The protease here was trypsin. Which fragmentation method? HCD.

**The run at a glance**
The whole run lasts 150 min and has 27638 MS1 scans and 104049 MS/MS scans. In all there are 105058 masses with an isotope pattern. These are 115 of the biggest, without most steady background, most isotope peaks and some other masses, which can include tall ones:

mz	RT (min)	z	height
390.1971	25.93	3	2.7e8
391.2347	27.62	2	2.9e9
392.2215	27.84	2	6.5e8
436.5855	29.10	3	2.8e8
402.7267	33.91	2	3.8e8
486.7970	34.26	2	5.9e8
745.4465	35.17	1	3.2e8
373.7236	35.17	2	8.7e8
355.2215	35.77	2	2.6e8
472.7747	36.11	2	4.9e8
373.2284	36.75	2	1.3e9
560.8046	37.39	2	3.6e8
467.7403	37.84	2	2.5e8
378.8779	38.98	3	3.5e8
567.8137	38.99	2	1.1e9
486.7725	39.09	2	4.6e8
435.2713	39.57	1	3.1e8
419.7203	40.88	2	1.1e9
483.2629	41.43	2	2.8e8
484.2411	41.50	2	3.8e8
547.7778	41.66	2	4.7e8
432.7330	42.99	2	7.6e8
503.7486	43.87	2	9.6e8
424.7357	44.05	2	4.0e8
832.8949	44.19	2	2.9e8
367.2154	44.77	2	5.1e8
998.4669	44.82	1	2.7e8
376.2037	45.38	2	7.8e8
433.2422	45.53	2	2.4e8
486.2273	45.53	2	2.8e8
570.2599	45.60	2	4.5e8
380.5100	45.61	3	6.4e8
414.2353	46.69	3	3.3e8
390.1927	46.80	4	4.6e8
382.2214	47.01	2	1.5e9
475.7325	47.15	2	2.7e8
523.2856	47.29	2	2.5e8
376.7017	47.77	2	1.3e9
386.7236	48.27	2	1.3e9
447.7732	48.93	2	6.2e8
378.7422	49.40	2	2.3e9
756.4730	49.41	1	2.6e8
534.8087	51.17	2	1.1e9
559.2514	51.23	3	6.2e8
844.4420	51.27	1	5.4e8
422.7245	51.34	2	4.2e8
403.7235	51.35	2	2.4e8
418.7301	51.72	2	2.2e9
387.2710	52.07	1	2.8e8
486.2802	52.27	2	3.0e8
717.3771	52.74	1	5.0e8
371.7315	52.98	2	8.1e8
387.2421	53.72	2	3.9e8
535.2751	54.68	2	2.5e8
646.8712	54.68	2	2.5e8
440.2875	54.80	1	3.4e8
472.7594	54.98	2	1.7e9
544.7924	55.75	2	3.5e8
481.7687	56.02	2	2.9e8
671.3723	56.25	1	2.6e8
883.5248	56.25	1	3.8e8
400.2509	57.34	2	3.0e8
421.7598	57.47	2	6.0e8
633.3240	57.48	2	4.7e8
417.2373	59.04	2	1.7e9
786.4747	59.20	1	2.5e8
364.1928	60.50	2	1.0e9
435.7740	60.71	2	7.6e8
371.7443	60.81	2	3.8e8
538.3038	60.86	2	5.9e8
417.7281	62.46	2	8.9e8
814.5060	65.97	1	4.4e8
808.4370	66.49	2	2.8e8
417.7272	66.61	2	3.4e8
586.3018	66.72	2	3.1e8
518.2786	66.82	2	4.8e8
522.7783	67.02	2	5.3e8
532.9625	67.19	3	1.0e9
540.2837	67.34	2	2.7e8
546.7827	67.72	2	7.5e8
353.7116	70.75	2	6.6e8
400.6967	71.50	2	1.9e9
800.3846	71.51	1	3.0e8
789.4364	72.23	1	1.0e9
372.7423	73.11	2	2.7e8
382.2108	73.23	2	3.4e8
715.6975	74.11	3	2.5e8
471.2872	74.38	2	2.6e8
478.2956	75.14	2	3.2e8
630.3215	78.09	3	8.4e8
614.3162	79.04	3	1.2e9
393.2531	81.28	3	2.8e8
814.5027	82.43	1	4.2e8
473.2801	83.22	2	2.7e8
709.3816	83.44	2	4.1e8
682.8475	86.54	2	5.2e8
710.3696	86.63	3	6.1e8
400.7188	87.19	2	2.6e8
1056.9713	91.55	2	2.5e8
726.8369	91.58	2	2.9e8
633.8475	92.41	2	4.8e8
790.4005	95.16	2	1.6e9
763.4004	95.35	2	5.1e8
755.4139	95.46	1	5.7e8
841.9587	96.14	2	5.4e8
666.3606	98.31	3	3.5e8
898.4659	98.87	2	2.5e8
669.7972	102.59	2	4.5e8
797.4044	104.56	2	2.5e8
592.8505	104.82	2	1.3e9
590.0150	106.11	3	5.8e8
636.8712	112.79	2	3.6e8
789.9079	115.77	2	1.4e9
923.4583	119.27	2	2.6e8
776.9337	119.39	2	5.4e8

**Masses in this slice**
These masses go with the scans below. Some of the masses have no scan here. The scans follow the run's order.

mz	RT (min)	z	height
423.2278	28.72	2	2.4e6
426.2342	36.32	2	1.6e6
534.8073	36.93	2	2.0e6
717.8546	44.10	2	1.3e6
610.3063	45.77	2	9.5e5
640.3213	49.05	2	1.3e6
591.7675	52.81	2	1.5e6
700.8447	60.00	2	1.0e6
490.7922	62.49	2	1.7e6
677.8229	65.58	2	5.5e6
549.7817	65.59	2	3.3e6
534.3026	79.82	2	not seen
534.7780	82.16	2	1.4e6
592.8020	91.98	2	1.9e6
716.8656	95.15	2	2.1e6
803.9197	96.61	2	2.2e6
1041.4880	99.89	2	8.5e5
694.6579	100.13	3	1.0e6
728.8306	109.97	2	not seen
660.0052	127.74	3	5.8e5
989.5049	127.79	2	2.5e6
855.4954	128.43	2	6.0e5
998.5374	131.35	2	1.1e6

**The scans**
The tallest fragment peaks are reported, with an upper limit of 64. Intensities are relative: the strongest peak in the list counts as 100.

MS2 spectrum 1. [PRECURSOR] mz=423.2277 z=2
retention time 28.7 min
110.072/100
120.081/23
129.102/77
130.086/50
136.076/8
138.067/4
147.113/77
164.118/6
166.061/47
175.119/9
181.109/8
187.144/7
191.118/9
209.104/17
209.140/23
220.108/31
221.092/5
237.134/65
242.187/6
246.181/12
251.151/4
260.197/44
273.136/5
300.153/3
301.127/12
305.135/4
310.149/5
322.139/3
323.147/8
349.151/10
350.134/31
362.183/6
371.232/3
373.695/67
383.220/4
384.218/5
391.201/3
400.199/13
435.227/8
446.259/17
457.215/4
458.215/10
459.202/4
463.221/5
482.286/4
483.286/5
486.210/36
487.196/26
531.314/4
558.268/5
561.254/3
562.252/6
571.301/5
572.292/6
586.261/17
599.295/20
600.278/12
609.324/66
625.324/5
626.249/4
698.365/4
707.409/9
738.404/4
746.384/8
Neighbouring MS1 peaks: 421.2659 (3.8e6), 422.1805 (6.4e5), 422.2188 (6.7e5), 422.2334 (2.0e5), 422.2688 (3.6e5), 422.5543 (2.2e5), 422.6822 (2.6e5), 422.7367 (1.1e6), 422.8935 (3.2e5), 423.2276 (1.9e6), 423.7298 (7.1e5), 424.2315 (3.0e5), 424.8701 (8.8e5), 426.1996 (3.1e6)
Peak assignments: 147.113 (y(1) +K) | 260.197 (y(2) +I) | 446.259 (y(4) +GE) | 609.324 (y(5) +Y) | 746.384 (y(6) +H) | 373.695 (y(6)++) | 237.134 (b(2) +VH) | 400.199 (b(3) +Y) | 457.215 (b(4) +G) | 586.261 (b(5) +E) | 129.102 (y(1)-H2O) | 130.086 (y(1)-NH3) | 242.187 (y(2)-H2O) | 371.232 (y(3)-H2O) | 220.108 (b(4)-H2O++) | 209.140 (a(2)) | 558.268 (a(5)) | 221.092 (internal-YG) | 273.136 (internal-HY-CO) | 300.153 (internal-GEI) | 301.127 (internal-HY) | 350.134 (internal-YGE) | 463.221 (internal-YGEI) | 487.196 (internal-HYGE) | 110.072 (immonium H) | 136.076 (immonium Y)
Top candidate: VHYGEIK
Probability: 0.99
Alternatives: none close

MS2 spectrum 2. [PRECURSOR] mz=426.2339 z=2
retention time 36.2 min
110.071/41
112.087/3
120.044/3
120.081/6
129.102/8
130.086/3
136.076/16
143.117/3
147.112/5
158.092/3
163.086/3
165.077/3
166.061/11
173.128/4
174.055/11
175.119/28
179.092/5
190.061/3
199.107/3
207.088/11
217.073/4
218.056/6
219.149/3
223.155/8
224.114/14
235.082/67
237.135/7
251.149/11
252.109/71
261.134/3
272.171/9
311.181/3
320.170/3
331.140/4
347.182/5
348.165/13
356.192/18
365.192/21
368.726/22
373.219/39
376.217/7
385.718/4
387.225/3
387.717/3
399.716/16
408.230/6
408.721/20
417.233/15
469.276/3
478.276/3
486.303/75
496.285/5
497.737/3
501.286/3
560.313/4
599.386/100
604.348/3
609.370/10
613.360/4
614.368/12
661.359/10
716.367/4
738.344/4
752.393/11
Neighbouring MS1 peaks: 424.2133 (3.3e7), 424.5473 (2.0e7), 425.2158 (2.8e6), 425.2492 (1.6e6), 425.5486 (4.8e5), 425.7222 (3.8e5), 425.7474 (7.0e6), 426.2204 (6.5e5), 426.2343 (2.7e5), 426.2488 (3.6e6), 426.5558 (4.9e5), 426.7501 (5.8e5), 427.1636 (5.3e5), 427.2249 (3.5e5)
Peak assignments: 147.112 (y(1) +K) | 496.285 (y(4) +VSY) | 752.393 (y(7) +GAQ) | 356.192 (b(4)) | 130.086 (y(1)-NH3) | 129.102 (a(2)) | 417.233 (parent-H2O++) | 136.076 (immonium Y)
Top candidate: VGAQVSYK
Probability: 0.85
Alternatives: none close

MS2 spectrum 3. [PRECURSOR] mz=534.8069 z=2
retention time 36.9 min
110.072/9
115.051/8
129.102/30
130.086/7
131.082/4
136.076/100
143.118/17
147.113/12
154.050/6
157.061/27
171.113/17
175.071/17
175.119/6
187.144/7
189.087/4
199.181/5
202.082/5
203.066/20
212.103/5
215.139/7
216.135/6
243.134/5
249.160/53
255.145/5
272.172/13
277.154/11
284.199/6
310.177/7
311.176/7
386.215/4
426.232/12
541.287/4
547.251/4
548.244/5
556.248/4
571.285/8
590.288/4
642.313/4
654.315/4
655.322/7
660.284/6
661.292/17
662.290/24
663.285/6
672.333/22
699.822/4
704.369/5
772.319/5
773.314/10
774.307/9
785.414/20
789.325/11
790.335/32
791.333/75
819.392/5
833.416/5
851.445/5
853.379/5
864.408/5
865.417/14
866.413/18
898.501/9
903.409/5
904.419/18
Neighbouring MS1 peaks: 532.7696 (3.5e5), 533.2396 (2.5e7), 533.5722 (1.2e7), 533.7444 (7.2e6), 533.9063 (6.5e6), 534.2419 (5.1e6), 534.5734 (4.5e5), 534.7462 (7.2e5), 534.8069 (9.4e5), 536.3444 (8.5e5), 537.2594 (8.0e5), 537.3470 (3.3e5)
Peak assignments: 147.113 (y(1) +K) | 571.285 (y(5)) | 672.333 (y(6) +T) | 785.414 (y(7) +L) | 898.501 (y(8) +I) | 171.113 (b(2) +AV) | 284.199 (b(3) +I) | 129.102 (y(1)-H2O) | 130.086 (y(1)-NH3) | 654.315 (y(6)-H2O) | 143.118 (a(2)) | 110.072 (immonium H)
Top candidate: AVILTGETHK
Probability: 0.99
Alternatives: none close

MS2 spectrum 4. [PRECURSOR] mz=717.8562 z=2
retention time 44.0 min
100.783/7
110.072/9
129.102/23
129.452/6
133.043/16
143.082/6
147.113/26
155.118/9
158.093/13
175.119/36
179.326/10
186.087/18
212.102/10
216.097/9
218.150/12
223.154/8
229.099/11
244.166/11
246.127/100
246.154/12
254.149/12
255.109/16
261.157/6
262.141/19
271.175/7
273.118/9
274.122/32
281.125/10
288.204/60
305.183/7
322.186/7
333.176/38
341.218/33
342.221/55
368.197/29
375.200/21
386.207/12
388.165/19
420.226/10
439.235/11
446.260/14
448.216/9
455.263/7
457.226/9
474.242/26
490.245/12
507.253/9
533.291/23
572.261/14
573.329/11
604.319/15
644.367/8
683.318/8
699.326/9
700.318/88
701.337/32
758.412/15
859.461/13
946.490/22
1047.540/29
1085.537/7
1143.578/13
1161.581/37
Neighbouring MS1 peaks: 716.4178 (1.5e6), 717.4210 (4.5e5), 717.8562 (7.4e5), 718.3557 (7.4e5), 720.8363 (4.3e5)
Peak assignments: 147.113 (y(1) +K) | 218.150 (y(2) +A) | 573.329 (y(6)) | 644.367 (y(7) +A) | 758.412 (y(8) +N) | 859.461 (y(9) +T) | 946.490 (y(10) +S) | 1047.540 (y(11) +T) | 1161.581 (y(12) +N) | 274.122 (b(2) +C[Carbamidomethyl]L) | 388.165 (b(3) +N) | 129.102 (y(1)-H2O) | 1143.578 (y(12)-H2O) | 133.043 (a(1)) | 246.127 (a(2))
Top candidate: C[Carbamidomethyl]LNTSTNANGAIAK
Probability: 0.99
Alternatives: none close

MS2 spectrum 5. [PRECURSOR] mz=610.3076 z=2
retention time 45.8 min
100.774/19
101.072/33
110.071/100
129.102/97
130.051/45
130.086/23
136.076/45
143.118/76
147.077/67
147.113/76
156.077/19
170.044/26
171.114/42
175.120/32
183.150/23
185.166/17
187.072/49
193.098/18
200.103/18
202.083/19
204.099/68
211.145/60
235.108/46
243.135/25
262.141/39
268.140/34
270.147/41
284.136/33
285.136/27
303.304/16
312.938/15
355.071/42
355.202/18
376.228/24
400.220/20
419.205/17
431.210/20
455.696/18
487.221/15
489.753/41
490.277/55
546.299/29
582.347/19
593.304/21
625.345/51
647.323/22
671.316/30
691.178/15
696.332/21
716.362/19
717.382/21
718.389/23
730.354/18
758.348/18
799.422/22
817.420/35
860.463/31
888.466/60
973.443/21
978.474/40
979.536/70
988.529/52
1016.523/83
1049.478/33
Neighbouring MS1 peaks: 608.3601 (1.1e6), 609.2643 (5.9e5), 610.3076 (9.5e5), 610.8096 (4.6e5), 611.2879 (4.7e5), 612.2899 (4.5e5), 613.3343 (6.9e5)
Peak assignments: 147.077 (y(1) +Q) | 204.099 (y(2) +G) | 490.277 (b(4)) | 716.362 (b(6) +PE) | 817.420 (b(7) +T) | 888.466 (b(8) +A) | 1016.523 (b(9) +Q) | 130.051 (y(1)-NH3) | 187.072 (y(2)-NH3) | 487.221 (y(5)-NH3) | 799.422 (b(7)-H2O) | 193.098 (a(2)) | 860.463 (a(8)) | 988.529 (a(9)) | 101.072 (immonium Q) | 136.076 (immonium Y)
Top candidate: GYLRPETAQGQ
Probability: 0.99
Alternatives: none close

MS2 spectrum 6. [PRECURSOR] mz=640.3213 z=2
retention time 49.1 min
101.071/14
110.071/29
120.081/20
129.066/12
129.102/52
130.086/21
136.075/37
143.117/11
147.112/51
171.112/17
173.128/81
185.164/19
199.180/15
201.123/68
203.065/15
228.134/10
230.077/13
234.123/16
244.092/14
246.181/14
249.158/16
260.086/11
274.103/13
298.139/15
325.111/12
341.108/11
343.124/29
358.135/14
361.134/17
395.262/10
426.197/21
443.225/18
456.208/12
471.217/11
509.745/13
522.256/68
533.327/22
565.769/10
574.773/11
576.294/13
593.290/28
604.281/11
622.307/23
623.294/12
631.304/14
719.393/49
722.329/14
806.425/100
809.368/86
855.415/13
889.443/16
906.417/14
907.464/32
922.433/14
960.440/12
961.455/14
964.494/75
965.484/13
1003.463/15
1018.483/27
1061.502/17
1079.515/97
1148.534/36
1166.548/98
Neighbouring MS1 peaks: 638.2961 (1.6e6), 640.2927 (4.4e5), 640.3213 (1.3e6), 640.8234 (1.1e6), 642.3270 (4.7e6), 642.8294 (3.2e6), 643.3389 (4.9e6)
Peak assignments: 147.112 (y(1) +K) | 246.181 (y(2) +V) | 533.327 (y(5) +SSL) | 719.393 (y(7) +GE) | 806.425 (y(8) +S) | 907.464 (y(9) +T) | 964.494 (y(10) +G) | 1079.515 (y(11) +D) | 1166.548 (y(12) +S) | 201.123 (b(2) +IS) | 129.102 (y(1)-H2O) | 130.086 (y(1)-NH3) | 1061.502 (y(11)-H2O) | 1148.534 (y(12)-H2O) | 574.773 (y(12)-H2O++) | 298.139 (b(3)-H2O) | 456.208 (b(5)-H2O) | 173.128 (a(2)) | 203.065 (internal-SD) | 260.086 (internal-SDG) | 274.103 (internal-DGT) | 361.134 (internal-SDGT)
Top candidate: ISDGTSGESSLVK
Probability: 0.99
Alternatives: none close

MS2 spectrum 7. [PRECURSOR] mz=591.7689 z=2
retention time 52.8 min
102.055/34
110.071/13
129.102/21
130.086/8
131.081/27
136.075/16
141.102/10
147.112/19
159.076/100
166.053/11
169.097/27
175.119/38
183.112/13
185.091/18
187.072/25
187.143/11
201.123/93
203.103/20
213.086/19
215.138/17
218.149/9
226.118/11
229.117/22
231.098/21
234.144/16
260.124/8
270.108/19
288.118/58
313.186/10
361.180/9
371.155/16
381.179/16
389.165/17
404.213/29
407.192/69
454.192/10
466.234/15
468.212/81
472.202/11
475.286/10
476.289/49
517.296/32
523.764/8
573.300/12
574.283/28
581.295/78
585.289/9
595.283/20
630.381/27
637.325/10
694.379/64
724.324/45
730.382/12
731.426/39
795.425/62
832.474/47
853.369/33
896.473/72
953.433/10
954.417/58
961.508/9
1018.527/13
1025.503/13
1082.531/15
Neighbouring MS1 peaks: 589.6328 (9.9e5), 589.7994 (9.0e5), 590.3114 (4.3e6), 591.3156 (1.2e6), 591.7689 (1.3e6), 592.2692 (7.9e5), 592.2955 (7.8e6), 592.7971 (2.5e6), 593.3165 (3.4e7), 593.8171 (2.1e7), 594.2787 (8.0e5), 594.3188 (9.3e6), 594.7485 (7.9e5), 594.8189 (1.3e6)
Peak assignments: 175.119 (y(1) +R) | 595.283 (y(4) +EYQ) | 724.324 (y(5) +E) | 853.369 (y(6) +E) | 954.417 (y(7) +T) | 229.117 (b(2) +DL) | 201.123 (a(2)) | 102.055 (immonium E) | 136.075 (immonium Y)
Top candidate: DLTEEEYQR
Probability: 0.99
Alternatives: none close

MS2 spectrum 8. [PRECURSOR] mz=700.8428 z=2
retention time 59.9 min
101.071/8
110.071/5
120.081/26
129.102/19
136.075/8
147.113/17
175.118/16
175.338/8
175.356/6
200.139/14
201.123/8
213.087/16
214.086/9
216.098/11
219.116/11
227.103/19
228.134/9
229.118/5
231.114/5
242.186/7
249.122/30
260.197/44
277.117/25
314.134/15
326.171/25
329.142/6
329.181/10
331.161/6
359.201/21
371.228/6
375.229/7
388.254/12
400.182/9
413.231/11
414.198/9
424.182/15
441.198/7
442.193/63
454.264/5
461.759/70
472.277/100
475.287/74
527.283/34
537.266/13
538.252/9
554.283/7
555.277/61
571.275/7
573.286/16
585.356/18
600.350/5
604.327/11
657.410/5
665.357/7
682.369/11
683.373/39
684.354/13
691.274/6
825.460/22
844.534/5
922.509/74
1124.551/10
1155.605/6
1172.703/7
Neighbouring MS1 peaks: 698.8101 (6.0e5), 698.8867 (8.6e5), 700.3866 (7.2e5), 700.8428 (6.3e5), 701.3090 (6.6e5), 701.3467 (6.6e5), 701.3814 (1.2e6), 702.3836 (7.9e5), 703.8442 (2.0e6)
Peak assignments: 175.118 (y(1) +R) | 359.201 (y(3) +PS) | 600.350 (y(5) +QL) | 825.460 (y(7) +PQ) | 413.231 (y(7)++) | 922.509 (y(8) +P) | 461.759 (y(8)++) | 1124.551 (y(10) +SD) | 277.117 (b(2) +FE) | 554.283 (y(10)-NH3++) | 249.122 (a(2)) | 101.071 (immonium Q) | 120.081 (immonium F)
Top candidate: FESDPPQQLPSR
Probability: 0.98
Alternatives: none close

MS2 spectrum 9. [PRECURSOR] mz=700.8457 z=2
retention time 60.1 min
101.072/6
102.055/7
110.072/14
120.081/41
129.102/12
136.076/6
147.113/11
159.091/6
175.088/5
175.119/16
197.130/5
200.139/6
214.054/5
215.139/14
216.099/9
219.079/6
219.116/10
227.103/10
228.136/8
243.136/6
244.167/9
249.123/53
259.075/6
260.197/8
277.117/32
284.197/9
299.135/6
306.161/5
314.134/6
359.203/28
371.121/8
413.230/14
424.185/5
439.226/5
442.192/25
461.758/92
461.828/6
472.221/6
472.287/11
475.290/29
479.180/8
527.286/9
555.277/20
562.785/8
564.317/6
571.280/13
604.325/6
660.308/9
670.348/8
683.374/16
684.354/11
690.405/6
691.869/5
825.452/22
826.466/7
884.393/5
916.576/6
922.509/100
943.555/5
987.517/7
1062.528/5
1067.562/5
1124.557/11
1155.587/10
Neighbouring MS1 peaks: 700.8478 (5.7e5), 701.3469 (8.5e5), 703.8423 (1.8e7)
Same precursor as scan 8 and at about the same time. The peaks in common include that scan's b(2), y(1), y(3), y(7), y(7)++, y(8), y(8)++ and y(10).
Peak assignments: 175.119 (y(1) +R) | 359.203 (y(3) +PS) | 472.287 (y(4) +L) | 825.452 (y(7) +PQQ) | 413.230 (y(7)++) | 922.509 (y(8) +P) | 461.758 (y(8)++) | 1124.557 (y(10) +SD) | 562.785 (y(10)++) | 277.117 (b(2) +FE) | 479.180 (b(4) +SD) | 249.123 (a(2)) | 101.072 (immonium Q) | 102.055 (immonium E) | 120.081 (immonium F)
Top candidate: FESDPPQQLPSR
Probability: 0.99
Alternatives: none close

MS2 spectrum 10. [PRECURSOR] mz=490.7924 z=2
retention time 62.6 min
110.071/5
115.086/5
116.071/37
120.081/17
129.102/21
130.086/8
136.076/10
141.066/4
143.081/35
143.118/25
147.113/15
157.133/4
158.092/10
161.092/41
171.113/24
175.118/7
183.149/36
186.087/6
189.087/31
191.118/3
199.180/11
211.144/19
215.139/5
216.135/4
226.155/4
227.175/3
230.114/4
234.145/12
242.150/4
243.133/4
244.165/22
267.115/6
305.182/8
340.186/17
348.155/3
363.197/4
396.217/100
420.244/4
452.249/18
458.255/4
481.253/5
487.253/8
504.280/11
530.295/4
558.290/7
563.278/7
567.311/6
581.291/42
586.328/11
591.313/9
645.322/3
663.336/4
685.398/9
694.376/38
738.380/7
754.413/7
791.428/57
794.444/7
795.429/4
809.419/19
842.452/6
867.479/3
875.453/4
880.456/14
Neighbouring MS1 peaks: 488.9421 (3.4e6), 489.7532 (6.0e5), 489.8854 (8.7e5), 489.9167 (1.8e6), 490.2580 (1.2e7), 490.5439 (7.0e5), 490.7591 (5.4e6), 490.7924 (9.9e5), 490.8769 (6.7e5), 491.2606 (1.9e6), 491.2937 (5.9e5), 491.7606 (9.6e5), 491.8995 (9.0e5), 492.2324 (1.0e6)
Peak assignments: 147.113 (y(1) +K) | 754.413 (y(6)) | 867.479 (y(7) +L) | 227.175 (b(2) +LL) | 129.102 (y(1)-H2O) | 130.086 (y(1)-NH3) | 199.180 (a(2)) | 110.071 (immonium H)
Top candidate: LLEVLEHK
Probability: 0.90
Alternatives: none close

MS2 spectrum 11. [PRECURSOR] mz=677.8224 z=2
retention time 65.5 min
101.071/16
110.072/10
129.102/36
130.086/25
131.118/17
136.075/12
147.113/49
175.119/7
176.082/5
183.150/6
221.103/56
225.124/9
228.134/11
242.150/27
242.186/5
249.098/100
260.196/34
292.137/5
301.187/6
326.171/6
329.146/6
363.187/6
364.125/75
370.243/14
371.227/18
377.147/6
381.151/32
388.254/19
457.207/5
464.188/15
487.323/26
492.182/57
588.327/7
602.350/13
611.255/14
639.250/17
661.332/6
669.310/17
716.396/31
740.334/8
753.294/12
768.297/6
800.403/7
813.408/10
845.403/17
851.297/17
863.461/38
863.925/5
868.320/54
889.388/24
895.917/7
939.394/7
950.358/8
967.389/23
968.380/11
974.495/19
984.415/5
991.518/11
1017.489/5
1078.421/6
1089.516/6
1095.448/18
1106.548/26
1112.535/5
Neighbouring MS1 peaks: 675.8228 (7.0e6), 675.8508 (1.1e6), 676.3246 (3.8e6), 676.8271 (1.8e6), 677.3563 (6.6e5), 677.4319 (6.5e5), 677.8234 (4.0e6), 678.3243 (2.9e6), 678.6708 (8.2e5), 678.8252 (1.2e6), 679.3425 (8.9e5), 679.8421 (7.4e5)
Peak assignments: 147.113 (y(1) +K) | 260.196 (y(2) +I) | 388.254 (y(3) +Q) | 487.323 (y(4) +V) | 602.350 (y(5) +D) | 716.396 (y(6) +N) | 863.461 (y(7) +F) | 991.518 (y(8) +Q) | 1106.548 (y(9) +D) | 249.098 (b(2) +[Gln->pyro-Glu]-QH) | 364.125 (b(3) +D) | 492.182 (b(4) +Q) | 639.250 (b(5) +F) | 753.294 (b(6) +N) | 377.147 (b(6)++) | 868.320 (b(7) +D) | 967.389 (b(8) +V) | 1095.448 (b(9) +Q) | 129.102 (y(1)-H2O) | 130.086 (y(1)-NH3) | 242.186 (y(2)-H2O) | 370.243 (y(3)-H2O) | 371.227 (y(3)-NH3) | 974.495 (y(8)-NH3) | 1089.516 (y(9)-NH3) | 851.297 (b(7)-NH3) | 950.358 (b(8)-NH3) | 1078.421 (b(9)-NH3) | 221.103 (a(2)) | 464.188 (a(4)) | 611.255 (a(5)) | 939.394 (a(8)) | 669.310 (parent-NH3++) | 228.134 (internal-VQ) | 242.150 (internal-QI) | 329.146 (internal-NDV) | 381.151 (internal-HDQ) | 457.207 (internal-NDVQ) | 101.071 (immonium Q) | 110.072 (immonium H)
Top candidate: [Gln->pyro-Glu]-QHDQFNDVQIK
Probability: 0.99
Alternatives: none close

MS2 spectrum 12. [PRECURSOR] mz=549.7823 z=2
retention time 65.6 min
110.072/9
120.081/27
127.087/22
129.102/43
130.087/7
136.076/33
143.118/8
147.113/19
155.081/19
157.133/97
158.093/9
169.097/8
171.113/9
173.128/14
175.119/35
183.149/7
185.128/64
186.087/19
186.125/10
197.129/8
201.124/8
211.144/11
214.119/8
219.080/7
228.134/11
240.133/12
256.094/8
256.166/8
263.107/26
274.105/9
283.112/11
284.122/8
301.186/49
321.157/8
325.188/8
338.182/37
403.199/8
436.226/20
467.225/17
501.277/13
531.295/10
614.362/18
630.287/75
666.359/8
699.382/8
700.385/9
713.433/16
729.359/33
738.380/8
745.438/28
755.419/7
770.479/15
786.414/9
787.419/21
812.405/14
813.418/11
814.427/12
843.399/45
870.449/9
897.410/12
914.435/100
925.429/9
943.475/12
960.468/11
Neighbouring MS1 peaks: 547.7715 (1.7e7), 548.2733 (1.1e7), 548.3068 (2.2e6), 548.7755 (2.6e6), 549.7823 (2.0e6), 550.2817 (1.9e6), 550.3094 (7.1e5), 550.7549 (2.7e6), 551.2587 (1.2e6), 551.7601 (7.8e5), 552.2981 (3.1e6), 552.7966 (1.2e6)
Peak assignments: 175.119 (y(1) +R) | 338.182 (y(2) +Y) | 467.225 (y(3) +E) | 630.287 (y(4) +Y) | 729.359 (y(5) +V) | 843.399 (y(6) +N) | 914.435 (y(7) +A) | 185.128 (b(2) +AL) | 256.166 (b(3) +A) | 158.093 (y(1)-NH3) | 321.157 (y(2)-NH3) | 897.410 (y(7)-NH3) | 157.133 (a(2)) | 186.087 (internal-AN) | 186.125 (internal-NV-CO) | 214.119 (internal-NV) | 136.076 (immonium Y)
Top candidate: ALANVYEYR
Probability: 0.99
Alternatives: none close

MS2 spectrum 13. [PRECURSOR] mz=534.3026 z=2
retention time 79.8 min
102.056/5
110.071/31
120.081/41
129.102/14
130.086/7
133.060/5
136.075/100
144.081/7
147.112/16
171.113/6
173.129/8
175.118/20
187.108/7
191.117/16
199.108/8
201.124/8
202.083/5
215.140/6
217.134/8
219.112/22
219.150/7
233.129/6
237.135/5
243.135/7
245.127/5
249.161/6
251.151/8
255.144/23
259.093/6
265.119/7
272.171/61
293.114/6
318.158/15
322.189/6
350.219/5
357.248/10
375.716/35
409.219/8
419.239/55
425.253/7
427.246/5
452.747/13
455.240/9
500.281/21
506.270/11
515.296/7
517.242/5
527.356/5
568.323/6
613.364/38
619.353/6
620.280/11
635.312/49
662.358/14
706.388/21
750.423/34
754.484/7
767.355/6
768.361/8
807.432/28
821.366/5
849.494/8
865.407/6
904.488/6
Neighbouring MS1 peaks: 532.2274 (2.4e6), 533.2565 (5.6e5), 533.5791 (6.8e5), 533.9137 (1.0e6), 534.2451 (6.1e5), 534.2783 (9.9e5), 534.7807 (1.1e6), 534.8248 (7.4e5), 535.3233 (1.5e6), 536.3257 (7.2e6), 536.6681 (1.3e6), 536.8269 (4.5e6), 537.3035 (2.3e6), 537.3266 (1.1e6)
Peak assignments: 175.118 (y(1) +R) | 272.171 (y(2) +P) | 500.281 (y(4) +VE) | 613.364 (y(5) +L) | 750.423 (y(6) +H) | 375.716 (y(6)++) | 849.494 (y(7) +V) | 425.253 (y(7)++) | 219.112 (b(2) +AF) | 455.240 (b(4) +VH) | 568.323 (b(5) +L) | 255.144 (y(2)-NH3) | 191.117 (a(2)) | 427.246 (a(4)) | 350.219 (internal-VHL) | 102.056 (immonium E) | 110.071 (immonium H) | 120.081 (immonium F)
Top candidate: AFVHLVEPR
Probability: 0.99
Alternatives: none close

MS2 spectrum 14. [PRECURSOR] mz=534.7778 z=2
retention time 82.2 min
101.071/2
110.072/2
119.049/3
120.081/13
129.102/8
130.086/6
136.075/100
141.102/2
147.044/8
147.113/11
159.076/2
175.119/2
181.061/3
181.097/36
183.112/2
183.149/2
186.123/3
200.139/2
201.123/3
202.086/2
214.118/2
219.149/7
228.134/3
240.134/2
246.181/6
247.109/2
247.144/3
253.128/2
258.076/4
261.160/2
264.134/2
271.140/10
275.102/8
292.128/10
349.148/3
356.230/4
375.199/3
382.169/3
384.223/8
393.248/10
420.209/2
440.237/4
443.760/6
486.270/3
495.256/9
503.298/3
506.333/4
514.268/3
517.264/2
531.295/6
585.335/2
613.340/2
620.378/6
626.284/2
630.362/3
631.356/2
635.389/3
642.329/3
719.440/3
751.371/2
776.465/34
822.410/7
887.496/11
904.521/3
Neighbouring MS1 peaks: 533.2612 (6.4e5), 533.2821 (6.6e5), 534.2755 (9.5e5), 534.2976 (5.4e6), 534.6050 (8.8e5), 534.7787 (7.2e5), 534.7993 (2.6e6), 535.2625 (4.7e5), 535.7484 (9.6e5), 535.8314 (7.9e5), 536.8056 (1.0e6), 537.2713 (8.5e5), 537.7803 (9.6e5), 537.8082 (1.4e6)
Peak assignments: 175.119 (y(1) +R) | 751.371 (y(6)) | 822.410 (y(7) +A) | 247.144 (b(2) +FV) | 219.149 (a(2)) | 120.081 (immonium F)
Top candidate: FVASIDFNR
Probability: 0.55
Alternatives: none close

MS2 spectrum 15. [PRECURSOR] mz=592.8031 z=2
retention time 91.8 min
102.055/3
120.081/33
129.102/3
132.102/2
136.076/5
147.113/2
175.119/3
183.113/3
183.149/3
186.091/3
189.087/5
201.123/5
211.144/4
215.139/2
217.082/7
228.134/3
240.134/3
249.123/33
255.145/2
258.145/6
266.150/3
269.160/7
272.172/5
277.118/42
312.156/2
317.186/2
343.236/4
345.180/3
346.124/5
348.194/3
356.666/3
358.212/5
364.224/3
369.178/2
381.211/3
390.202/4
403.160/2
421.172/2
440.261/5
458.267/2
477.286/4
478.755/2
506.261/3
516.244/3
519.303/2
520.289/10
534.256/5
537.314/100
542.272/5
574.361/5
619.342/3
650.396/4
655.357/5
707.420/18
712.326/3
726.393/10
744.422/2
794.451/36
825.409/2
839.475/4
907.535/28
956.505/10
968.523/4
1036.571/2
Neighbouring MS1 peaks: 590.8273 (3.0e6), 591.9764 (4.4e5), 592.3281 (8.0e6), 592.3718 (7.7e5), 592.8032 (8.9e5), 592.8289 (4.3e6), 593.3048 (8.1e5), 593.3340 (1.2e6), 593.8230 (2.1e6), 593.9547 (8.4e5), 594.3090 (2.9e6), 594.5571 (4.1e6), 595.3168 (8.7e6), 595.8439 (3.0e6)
Peak assignments: 175.119 (y(1) +R) | 542.272 (y(4) +GYF) | 655.357 (y(5) +L) | 726.393 (y(6) +A) | 839.475 (y(7) +I) | 968.523 (y(8) +E) | 217.082 (b(2) +SE) | 346.124 (b(3) +E) | 189.087 (a(2)) | 102.055 (immonium E) | 120.081 (immonium F) | 136.076 (immonium Y)
Top candidate: SEEIALGYFR
Probability: 0.99
Alternatives: none close

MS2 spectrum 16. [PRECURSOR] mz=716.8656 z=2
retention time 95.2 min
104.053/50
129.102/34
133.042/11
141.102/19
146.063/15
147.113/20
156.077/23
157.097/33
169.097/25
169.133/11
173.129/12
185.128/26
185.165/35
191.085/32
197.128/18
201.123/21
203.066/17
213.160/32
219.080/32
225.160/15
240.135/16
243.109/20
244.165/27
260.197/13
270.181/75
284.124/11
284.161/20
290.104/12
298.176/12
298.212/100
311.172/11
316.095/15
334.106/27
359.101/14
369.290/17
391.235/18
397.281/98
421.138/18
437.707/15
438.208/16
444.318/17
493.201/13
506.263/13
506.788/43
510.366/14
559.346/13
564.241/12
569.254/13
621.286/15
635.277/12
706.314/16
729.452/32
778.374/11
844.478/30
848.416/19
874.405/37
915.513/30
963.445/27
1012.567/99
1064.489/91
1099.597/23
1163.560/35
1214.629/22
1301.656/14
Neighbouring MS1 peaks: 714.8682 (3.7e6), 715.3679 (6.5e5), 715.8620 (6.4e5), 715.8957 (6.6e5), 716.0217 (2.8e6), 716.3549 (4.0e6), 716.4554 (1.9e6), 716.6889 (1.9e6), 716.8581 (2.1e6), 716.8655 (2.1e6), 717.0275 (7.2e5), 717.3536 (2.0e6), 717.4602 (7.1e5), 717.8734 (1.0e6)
Peak assignments: 147.113 (y(1) +K) | 244.165 (y(2) +P) | 391.235 (y(3) +F) | 506.263 (y(4) +D) | 621.286 (y(5) +D) | 848.416 (y(7) +NI) | 963.445 (y(8) +D) | 1064.489 (y(9) +T) | 1163.560 (y(10) +V) | 157.097 (b(2) +GV) | 270.181 (b(3) +L) | 129.102 (a(2))
Top candidate: GVLVTDNIDDFPK
Probability: 0.99
Alternatives: none close

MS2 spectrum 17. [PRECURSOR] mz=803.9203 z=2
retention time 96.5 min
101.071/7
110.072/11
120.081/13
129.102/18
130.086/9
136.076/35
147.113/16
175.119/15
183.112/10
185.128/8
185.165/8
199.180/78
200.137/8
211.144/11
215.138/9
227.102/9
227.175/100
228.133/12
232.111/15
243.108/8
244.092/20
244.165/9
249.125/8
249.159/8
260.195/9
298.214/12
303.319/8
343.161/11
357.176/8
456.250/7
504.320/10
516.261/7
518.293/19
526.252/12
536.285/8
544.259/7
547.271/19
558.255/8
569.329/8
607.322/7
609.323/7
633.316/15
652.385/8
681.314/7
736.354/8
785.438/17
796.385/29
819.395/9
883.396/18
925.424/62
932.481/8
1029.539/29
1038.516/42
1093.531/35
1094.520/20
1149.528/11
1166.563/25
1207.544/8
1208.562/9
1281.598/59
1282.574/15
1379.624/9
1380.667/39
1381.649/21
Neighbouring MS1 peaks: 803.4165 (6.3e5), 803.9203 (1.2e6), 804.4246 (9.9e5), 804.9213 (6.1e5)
Peak assignments: 175.119 (y(1) +R) | 518.293 (y(4) +ETI) | 633.316 (y(5) +D) | 796.385 (y(6) +Y) | 925.424 (y(7) +E) | 1038.516 (y(8) +I) | 1166.563 (y(9) +Q) | 1281.598 (y(10) +D) | 1380.667 (y(11) +V) | 227.175 (b(2) +IL) | 569.329 (b(5) +VDQ) | 1149.528 (y(9)-NH3) | 199.180 (a(2)) | 215.138 (internal-TI) | 244.092 (internal-DQ) | 343.161 (internal-VDQ) | 357.176 (internal-DQI) | 101.071 (immonium Q) | 136.076 (immonium Y)
Top candidate: ILVDQIEYDETIR
Probability: 0.99
Alternatives: none close

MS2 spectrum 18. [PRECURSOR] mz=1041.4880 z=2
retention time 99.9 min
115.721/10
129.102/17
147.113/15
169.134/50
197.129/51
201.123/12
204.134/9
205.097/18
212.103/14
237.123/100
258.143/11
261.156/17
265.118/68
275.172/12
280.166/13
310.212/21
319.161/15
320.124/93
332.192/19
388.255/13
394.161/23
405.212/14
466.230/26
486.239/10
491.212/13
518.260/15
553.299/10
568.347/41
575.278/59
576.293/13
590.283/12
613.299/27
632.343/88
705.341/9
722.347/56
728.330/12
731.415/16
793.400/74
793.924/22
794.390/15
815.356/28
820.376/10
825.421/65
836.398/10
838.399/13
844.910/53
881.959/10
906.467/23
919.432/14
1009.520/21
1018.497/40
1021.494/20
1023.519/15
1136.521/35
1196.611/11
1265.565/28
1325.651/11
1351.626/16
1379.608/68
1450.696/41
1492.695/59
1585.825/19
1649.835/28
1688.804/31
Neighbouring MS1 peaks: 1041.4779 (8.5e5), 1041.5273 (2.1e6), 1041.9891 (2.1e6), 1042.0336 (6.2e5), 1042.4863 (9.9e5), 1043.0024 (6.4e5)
Peak assignments: 147.113 (y(1) +K) | 261.156 (y(2) +N) | 332.192 (y(3) +A) | 518.260 (y(5) +GE) | 575.278 (y(6) +G) | 722.347 (y(7) +F) | 906.467 (y(9) +LA) | 1021.494 (y(10) +D) | 1136.521 (y(11) +D) | 1265.565 (y(12) +E) | 1379.608 (y(13) +N) | 1492.695 (y(14) +L) | 1688.804 (y(16) +PV) | 844.910 (y(16)++) | 265.118 (b(2) +TY) | 394.161 (b(3) +E) | 491.212 (b(4) +P) | 590.283 (b(5) +V) | 129.102 (y(1)-H2O) | 836.398 (y(16)-NH3++) | 237.123 (a(2)) | 169.134 (internal-PV-CO) | 197.129 (internal-PV) | 205.097 (internal-FG) | 310.212 (internal-PVL) | 553.299 (internal-PVLNE)
Top candidate: TYEPVLNEDDLAFGGEANK
Probability: 0.99
Alternatives: none close

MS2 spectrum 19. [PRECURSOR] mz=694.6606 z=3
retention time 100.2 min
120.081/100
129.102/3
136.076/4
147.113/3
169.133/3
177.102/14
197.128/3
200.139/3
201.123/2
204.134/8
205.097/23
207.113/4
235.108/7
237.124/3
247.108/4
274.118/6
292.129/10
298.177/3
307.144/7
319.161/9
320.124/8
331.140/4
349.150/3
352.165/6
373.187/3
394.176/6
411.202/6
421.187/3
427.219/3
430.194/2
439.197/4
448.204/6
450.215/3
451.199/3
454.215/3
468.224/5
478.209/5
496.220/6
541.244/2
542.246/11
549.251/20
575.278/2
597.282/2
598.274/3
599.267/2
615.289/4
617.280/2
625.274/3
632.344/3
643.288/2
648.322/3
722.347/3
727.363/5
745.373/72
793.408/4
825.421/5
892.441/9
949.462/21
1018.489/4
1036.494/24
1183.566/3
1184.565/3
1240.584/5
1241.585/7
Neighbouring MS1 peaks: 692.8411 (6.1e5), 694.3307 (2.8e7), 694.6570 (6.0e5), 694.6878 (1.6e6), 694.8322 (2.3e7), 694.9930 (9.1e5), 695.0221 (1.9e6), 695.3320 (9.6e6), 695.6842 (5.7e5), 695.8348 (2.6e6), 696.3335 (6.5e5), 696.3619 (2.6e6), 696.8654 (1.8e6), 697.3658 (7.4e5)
The same neutral mass as scan 18, in a different charge state and at about the same time. The peaks in common include scan 18's y(1), y(6) and y(7).
Peak assignments: 147.113 (y(1) +K) | 575.278 (y(6)) | 722.347 (y(7) +F) | 129.102 (y(1)-H2O) | 247.108 (b(2)-H2O) | 237.124 (a(2)) | 120.081 (immonium F) | 136.076 (immonium Y)
Top candidate: TYEPVLNEDDLAFGGEANK
Probability: 0.60
Alternatives: none close

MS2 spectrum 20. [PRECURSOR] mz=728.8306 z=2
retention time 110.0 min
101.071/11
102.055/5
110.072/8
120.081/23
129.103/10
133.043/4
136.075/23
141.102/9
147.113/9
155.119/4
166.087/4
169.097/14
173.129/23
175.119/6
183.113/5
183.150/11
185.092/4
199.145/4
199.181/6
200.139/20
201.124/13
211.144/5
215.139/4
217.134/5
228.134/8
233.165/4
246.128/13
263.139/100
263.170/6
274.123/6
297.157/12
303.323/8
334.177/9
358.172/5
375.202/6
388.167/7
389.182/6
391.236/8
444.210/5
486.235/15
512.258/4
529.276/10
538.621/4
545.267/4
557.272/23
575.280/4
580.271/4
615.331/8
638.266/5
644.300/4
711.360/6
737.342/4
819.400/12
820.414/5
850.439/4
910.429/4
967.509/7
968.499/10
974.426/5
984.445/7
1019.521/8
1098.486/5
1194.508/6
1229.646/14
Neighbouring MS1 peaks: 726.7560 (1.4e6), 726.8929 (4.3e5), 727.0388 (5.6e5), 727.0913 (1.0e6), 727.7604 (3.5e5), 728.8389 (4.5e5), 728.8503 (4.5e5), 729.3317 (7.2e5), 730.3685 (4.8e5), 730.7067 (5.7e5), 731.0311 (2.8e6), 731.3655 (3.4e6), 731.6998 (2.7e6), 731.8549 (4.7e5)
Peak assignments: 166.087 (y(1) +F) | 263.139 (y(2) +P) | 334.177 (y(3) +A) | 819.400 (y(7)) | 274.123 (b(2) +C[Carbamidomethyl]I) | 388.167 (b(3) +N) | 638.266 (b(5) +YS) | 1194.508 (b(10)) | 133.043 (a(1)) | 246.128 (a(2)) | 297.157 (internal-QAP) | 389.182 (internal-PYQ) | 486.235 (internal-PPYQ) | 557.272 (internal-PPYQA) | 101.071 (immonium Q) | 120.081 (immonium F) | 136.075 (immonium Y)
Top candidate: C[Carbamidomethyl]INYSPPYQAPF
Probability: 0.99
Alternatives: none close

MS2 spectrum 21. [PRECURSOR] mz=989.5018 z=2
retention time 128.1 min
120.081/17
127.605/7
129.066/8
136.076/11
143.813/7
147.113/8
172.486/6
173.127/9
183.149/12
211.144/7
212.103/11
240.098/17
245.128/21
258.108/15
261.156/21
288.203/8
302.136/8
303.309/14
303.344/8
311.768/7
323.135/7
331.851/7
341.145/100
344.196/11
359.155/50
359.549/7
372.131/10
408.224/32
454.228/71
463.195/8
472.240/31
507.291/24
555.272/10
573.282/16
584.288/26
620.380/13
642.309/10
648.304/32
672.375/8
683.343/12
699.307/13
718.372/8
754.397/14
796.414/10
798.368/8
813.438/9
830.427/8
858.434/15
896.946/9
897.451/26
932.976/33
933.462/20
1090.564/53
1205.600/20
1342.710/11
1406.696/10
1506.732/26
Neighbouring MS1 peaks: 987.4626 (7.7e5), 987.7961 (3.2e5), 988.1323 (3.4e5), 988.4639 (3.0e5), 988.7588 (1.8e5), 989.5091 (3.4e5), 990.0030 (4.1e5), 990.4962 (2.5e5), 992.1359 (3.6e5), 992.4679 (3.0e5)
Peak assignments: 147.113 (y(1) +K) | 261.156 (y(2) +N) | 408.224 (y(3) +F) | 507.291 (y(4) +V) | 620.380 (y(5) +I) | 1090.564 (y(9)) | 1205.600 (y(10) +D) | 258.108 (b(2) +[Acetyl]-SQ) | 359.155 (b(3) +T) | 472.240 (b(4) +I) | 573.282 (b(5) +T) | 240.098 (b(2)-H2O) | 341.145 (b(3)-H2O) | 454.228 (b(4)-H2O) | 555.272 (b(5)-H2O) | 642.309 (b(6)-H2O) | 212.103 (internal-PN) | 372.131 (internal-PNC[Carbamidomethyl]) | 584.288 (internal-PNC[Carbamidomethyl]VI) | 120.081 (immonium F)
Top candidate: [Acetyl]-SQTITSLDPNC[Carbamidomethyl]VIVFNK
Probability: 0.99
Alternatives: none close

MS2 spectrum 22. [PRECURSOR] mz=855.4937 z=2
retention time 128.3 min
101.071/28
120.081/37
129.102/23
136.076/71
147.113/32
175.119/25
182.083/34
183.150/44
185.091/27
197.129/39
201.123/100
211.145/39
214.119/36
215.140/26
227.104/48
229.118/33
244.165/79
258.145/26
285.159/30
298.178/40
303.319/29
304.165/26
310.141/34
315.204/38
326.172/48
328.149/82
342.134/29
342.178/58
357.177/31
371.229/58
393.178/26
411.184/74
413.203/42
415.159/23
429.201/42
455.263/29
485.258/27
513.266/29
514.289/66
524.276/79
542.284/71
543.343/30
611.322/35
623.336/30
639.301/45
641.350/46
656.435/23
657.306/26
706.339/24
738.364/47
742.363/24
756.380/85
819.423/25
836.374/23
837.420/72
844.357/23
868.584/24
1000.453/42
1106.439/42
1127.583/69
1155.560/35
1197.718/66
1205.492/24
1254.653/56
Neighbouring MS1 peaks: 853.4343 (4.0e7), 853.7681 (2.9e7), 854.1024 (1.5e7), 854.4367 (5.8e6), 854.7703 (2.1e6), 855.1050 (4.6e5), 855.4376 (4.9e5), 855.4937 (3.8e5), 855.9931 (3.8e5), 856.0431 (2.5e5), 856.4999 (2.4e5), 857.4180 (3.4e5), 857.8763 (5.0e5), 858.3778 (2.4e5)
Peak assignments: 147.113 (y(1) +K) | 244.165 (y(2) +P) | 543.343 (y(5) +SVL) | 656.435 (y(6) +I) | 868.584 (y(8) +VI) | 1197.718 (y(11) +SNQ) | 229.118 (b(2) +DI) | 513.266 (b(5) +GNL) | 129.102 (y(1)-H2O) | 201.123 (a(2)) | 258.145 (a(3)) | 101.071 (immonium Q)
Top candidate: DIGNLSNQVIISVLPK
Probability: 0.99
Alternatives: none close

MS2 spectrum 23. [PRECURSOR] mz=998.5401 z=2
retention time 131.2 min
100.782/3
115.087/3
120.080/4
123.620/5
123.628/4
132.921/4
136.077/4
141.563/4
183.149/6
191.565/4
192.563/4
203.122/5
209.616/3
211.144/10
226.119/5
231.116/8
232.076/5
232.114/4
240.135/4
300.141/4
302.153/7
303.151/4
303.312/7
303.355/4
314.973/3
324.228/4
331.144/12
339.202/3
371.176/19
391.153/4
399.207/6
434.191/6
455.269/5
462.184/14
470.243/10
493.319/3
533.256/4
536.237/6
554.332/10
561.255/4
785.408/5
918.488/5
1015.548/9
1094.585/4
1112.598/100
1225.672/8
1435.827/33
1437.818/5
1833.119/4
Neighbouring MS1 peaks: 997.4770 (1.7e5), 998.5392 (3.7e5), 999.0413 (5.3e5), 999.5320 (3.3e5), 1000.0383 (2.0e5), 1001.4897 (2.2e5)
Peak assignments: nothing assigned
Top candidate: no peptide assigned

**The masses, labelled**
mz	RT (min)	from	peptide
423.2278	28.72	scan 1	VHYGEIK
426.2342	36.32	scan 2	VGAQVSYK
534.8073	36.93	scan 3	AVILTGETHK
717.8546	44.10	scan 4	C[Carbamidomethyl]LNTSTNANGAIAK
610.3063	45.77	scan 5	GYLRPETAQGQ
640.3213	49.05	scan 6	ISDGTSGESSLVK
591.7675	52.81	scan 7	DLTEEEYQR
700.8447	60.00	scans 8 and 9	FESDPPQQLPSR
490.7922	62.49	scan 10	LLEVLEHK
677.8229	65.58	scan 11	[Gln->pyro-Glu]-QHDQFNDVQIK
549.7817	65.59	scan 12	ALANVYEYR
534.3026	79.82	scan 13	AFVHLVEPR
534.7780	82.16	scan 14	FVASIDFNR (uncertain)
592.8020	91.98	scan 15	SEEIALGYFR
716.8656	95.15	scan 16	GVLVTDNIDDFPK
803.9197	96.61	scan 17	ILVDQIEYDETIR
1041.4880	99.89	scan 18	TYEPVLNEDDLAFGGEANK
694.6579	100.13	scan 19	TYEPVLNEDDLAFGGEANK (uncertain)
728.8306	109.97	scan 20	C[Carbamidomethyl]INYSPPYQAPF
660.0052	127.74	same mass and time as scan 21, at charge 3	[Acetyl]-SQTITSLDPNC[Carbamidomethyl]VIVFNK
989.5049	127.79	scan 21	[Acetyl]-SQTITSLDPNC[Carbamidomethyl]VIVFNK
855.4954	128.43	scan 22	DIGNLSNQVIISVLPK
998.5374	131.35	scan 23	no label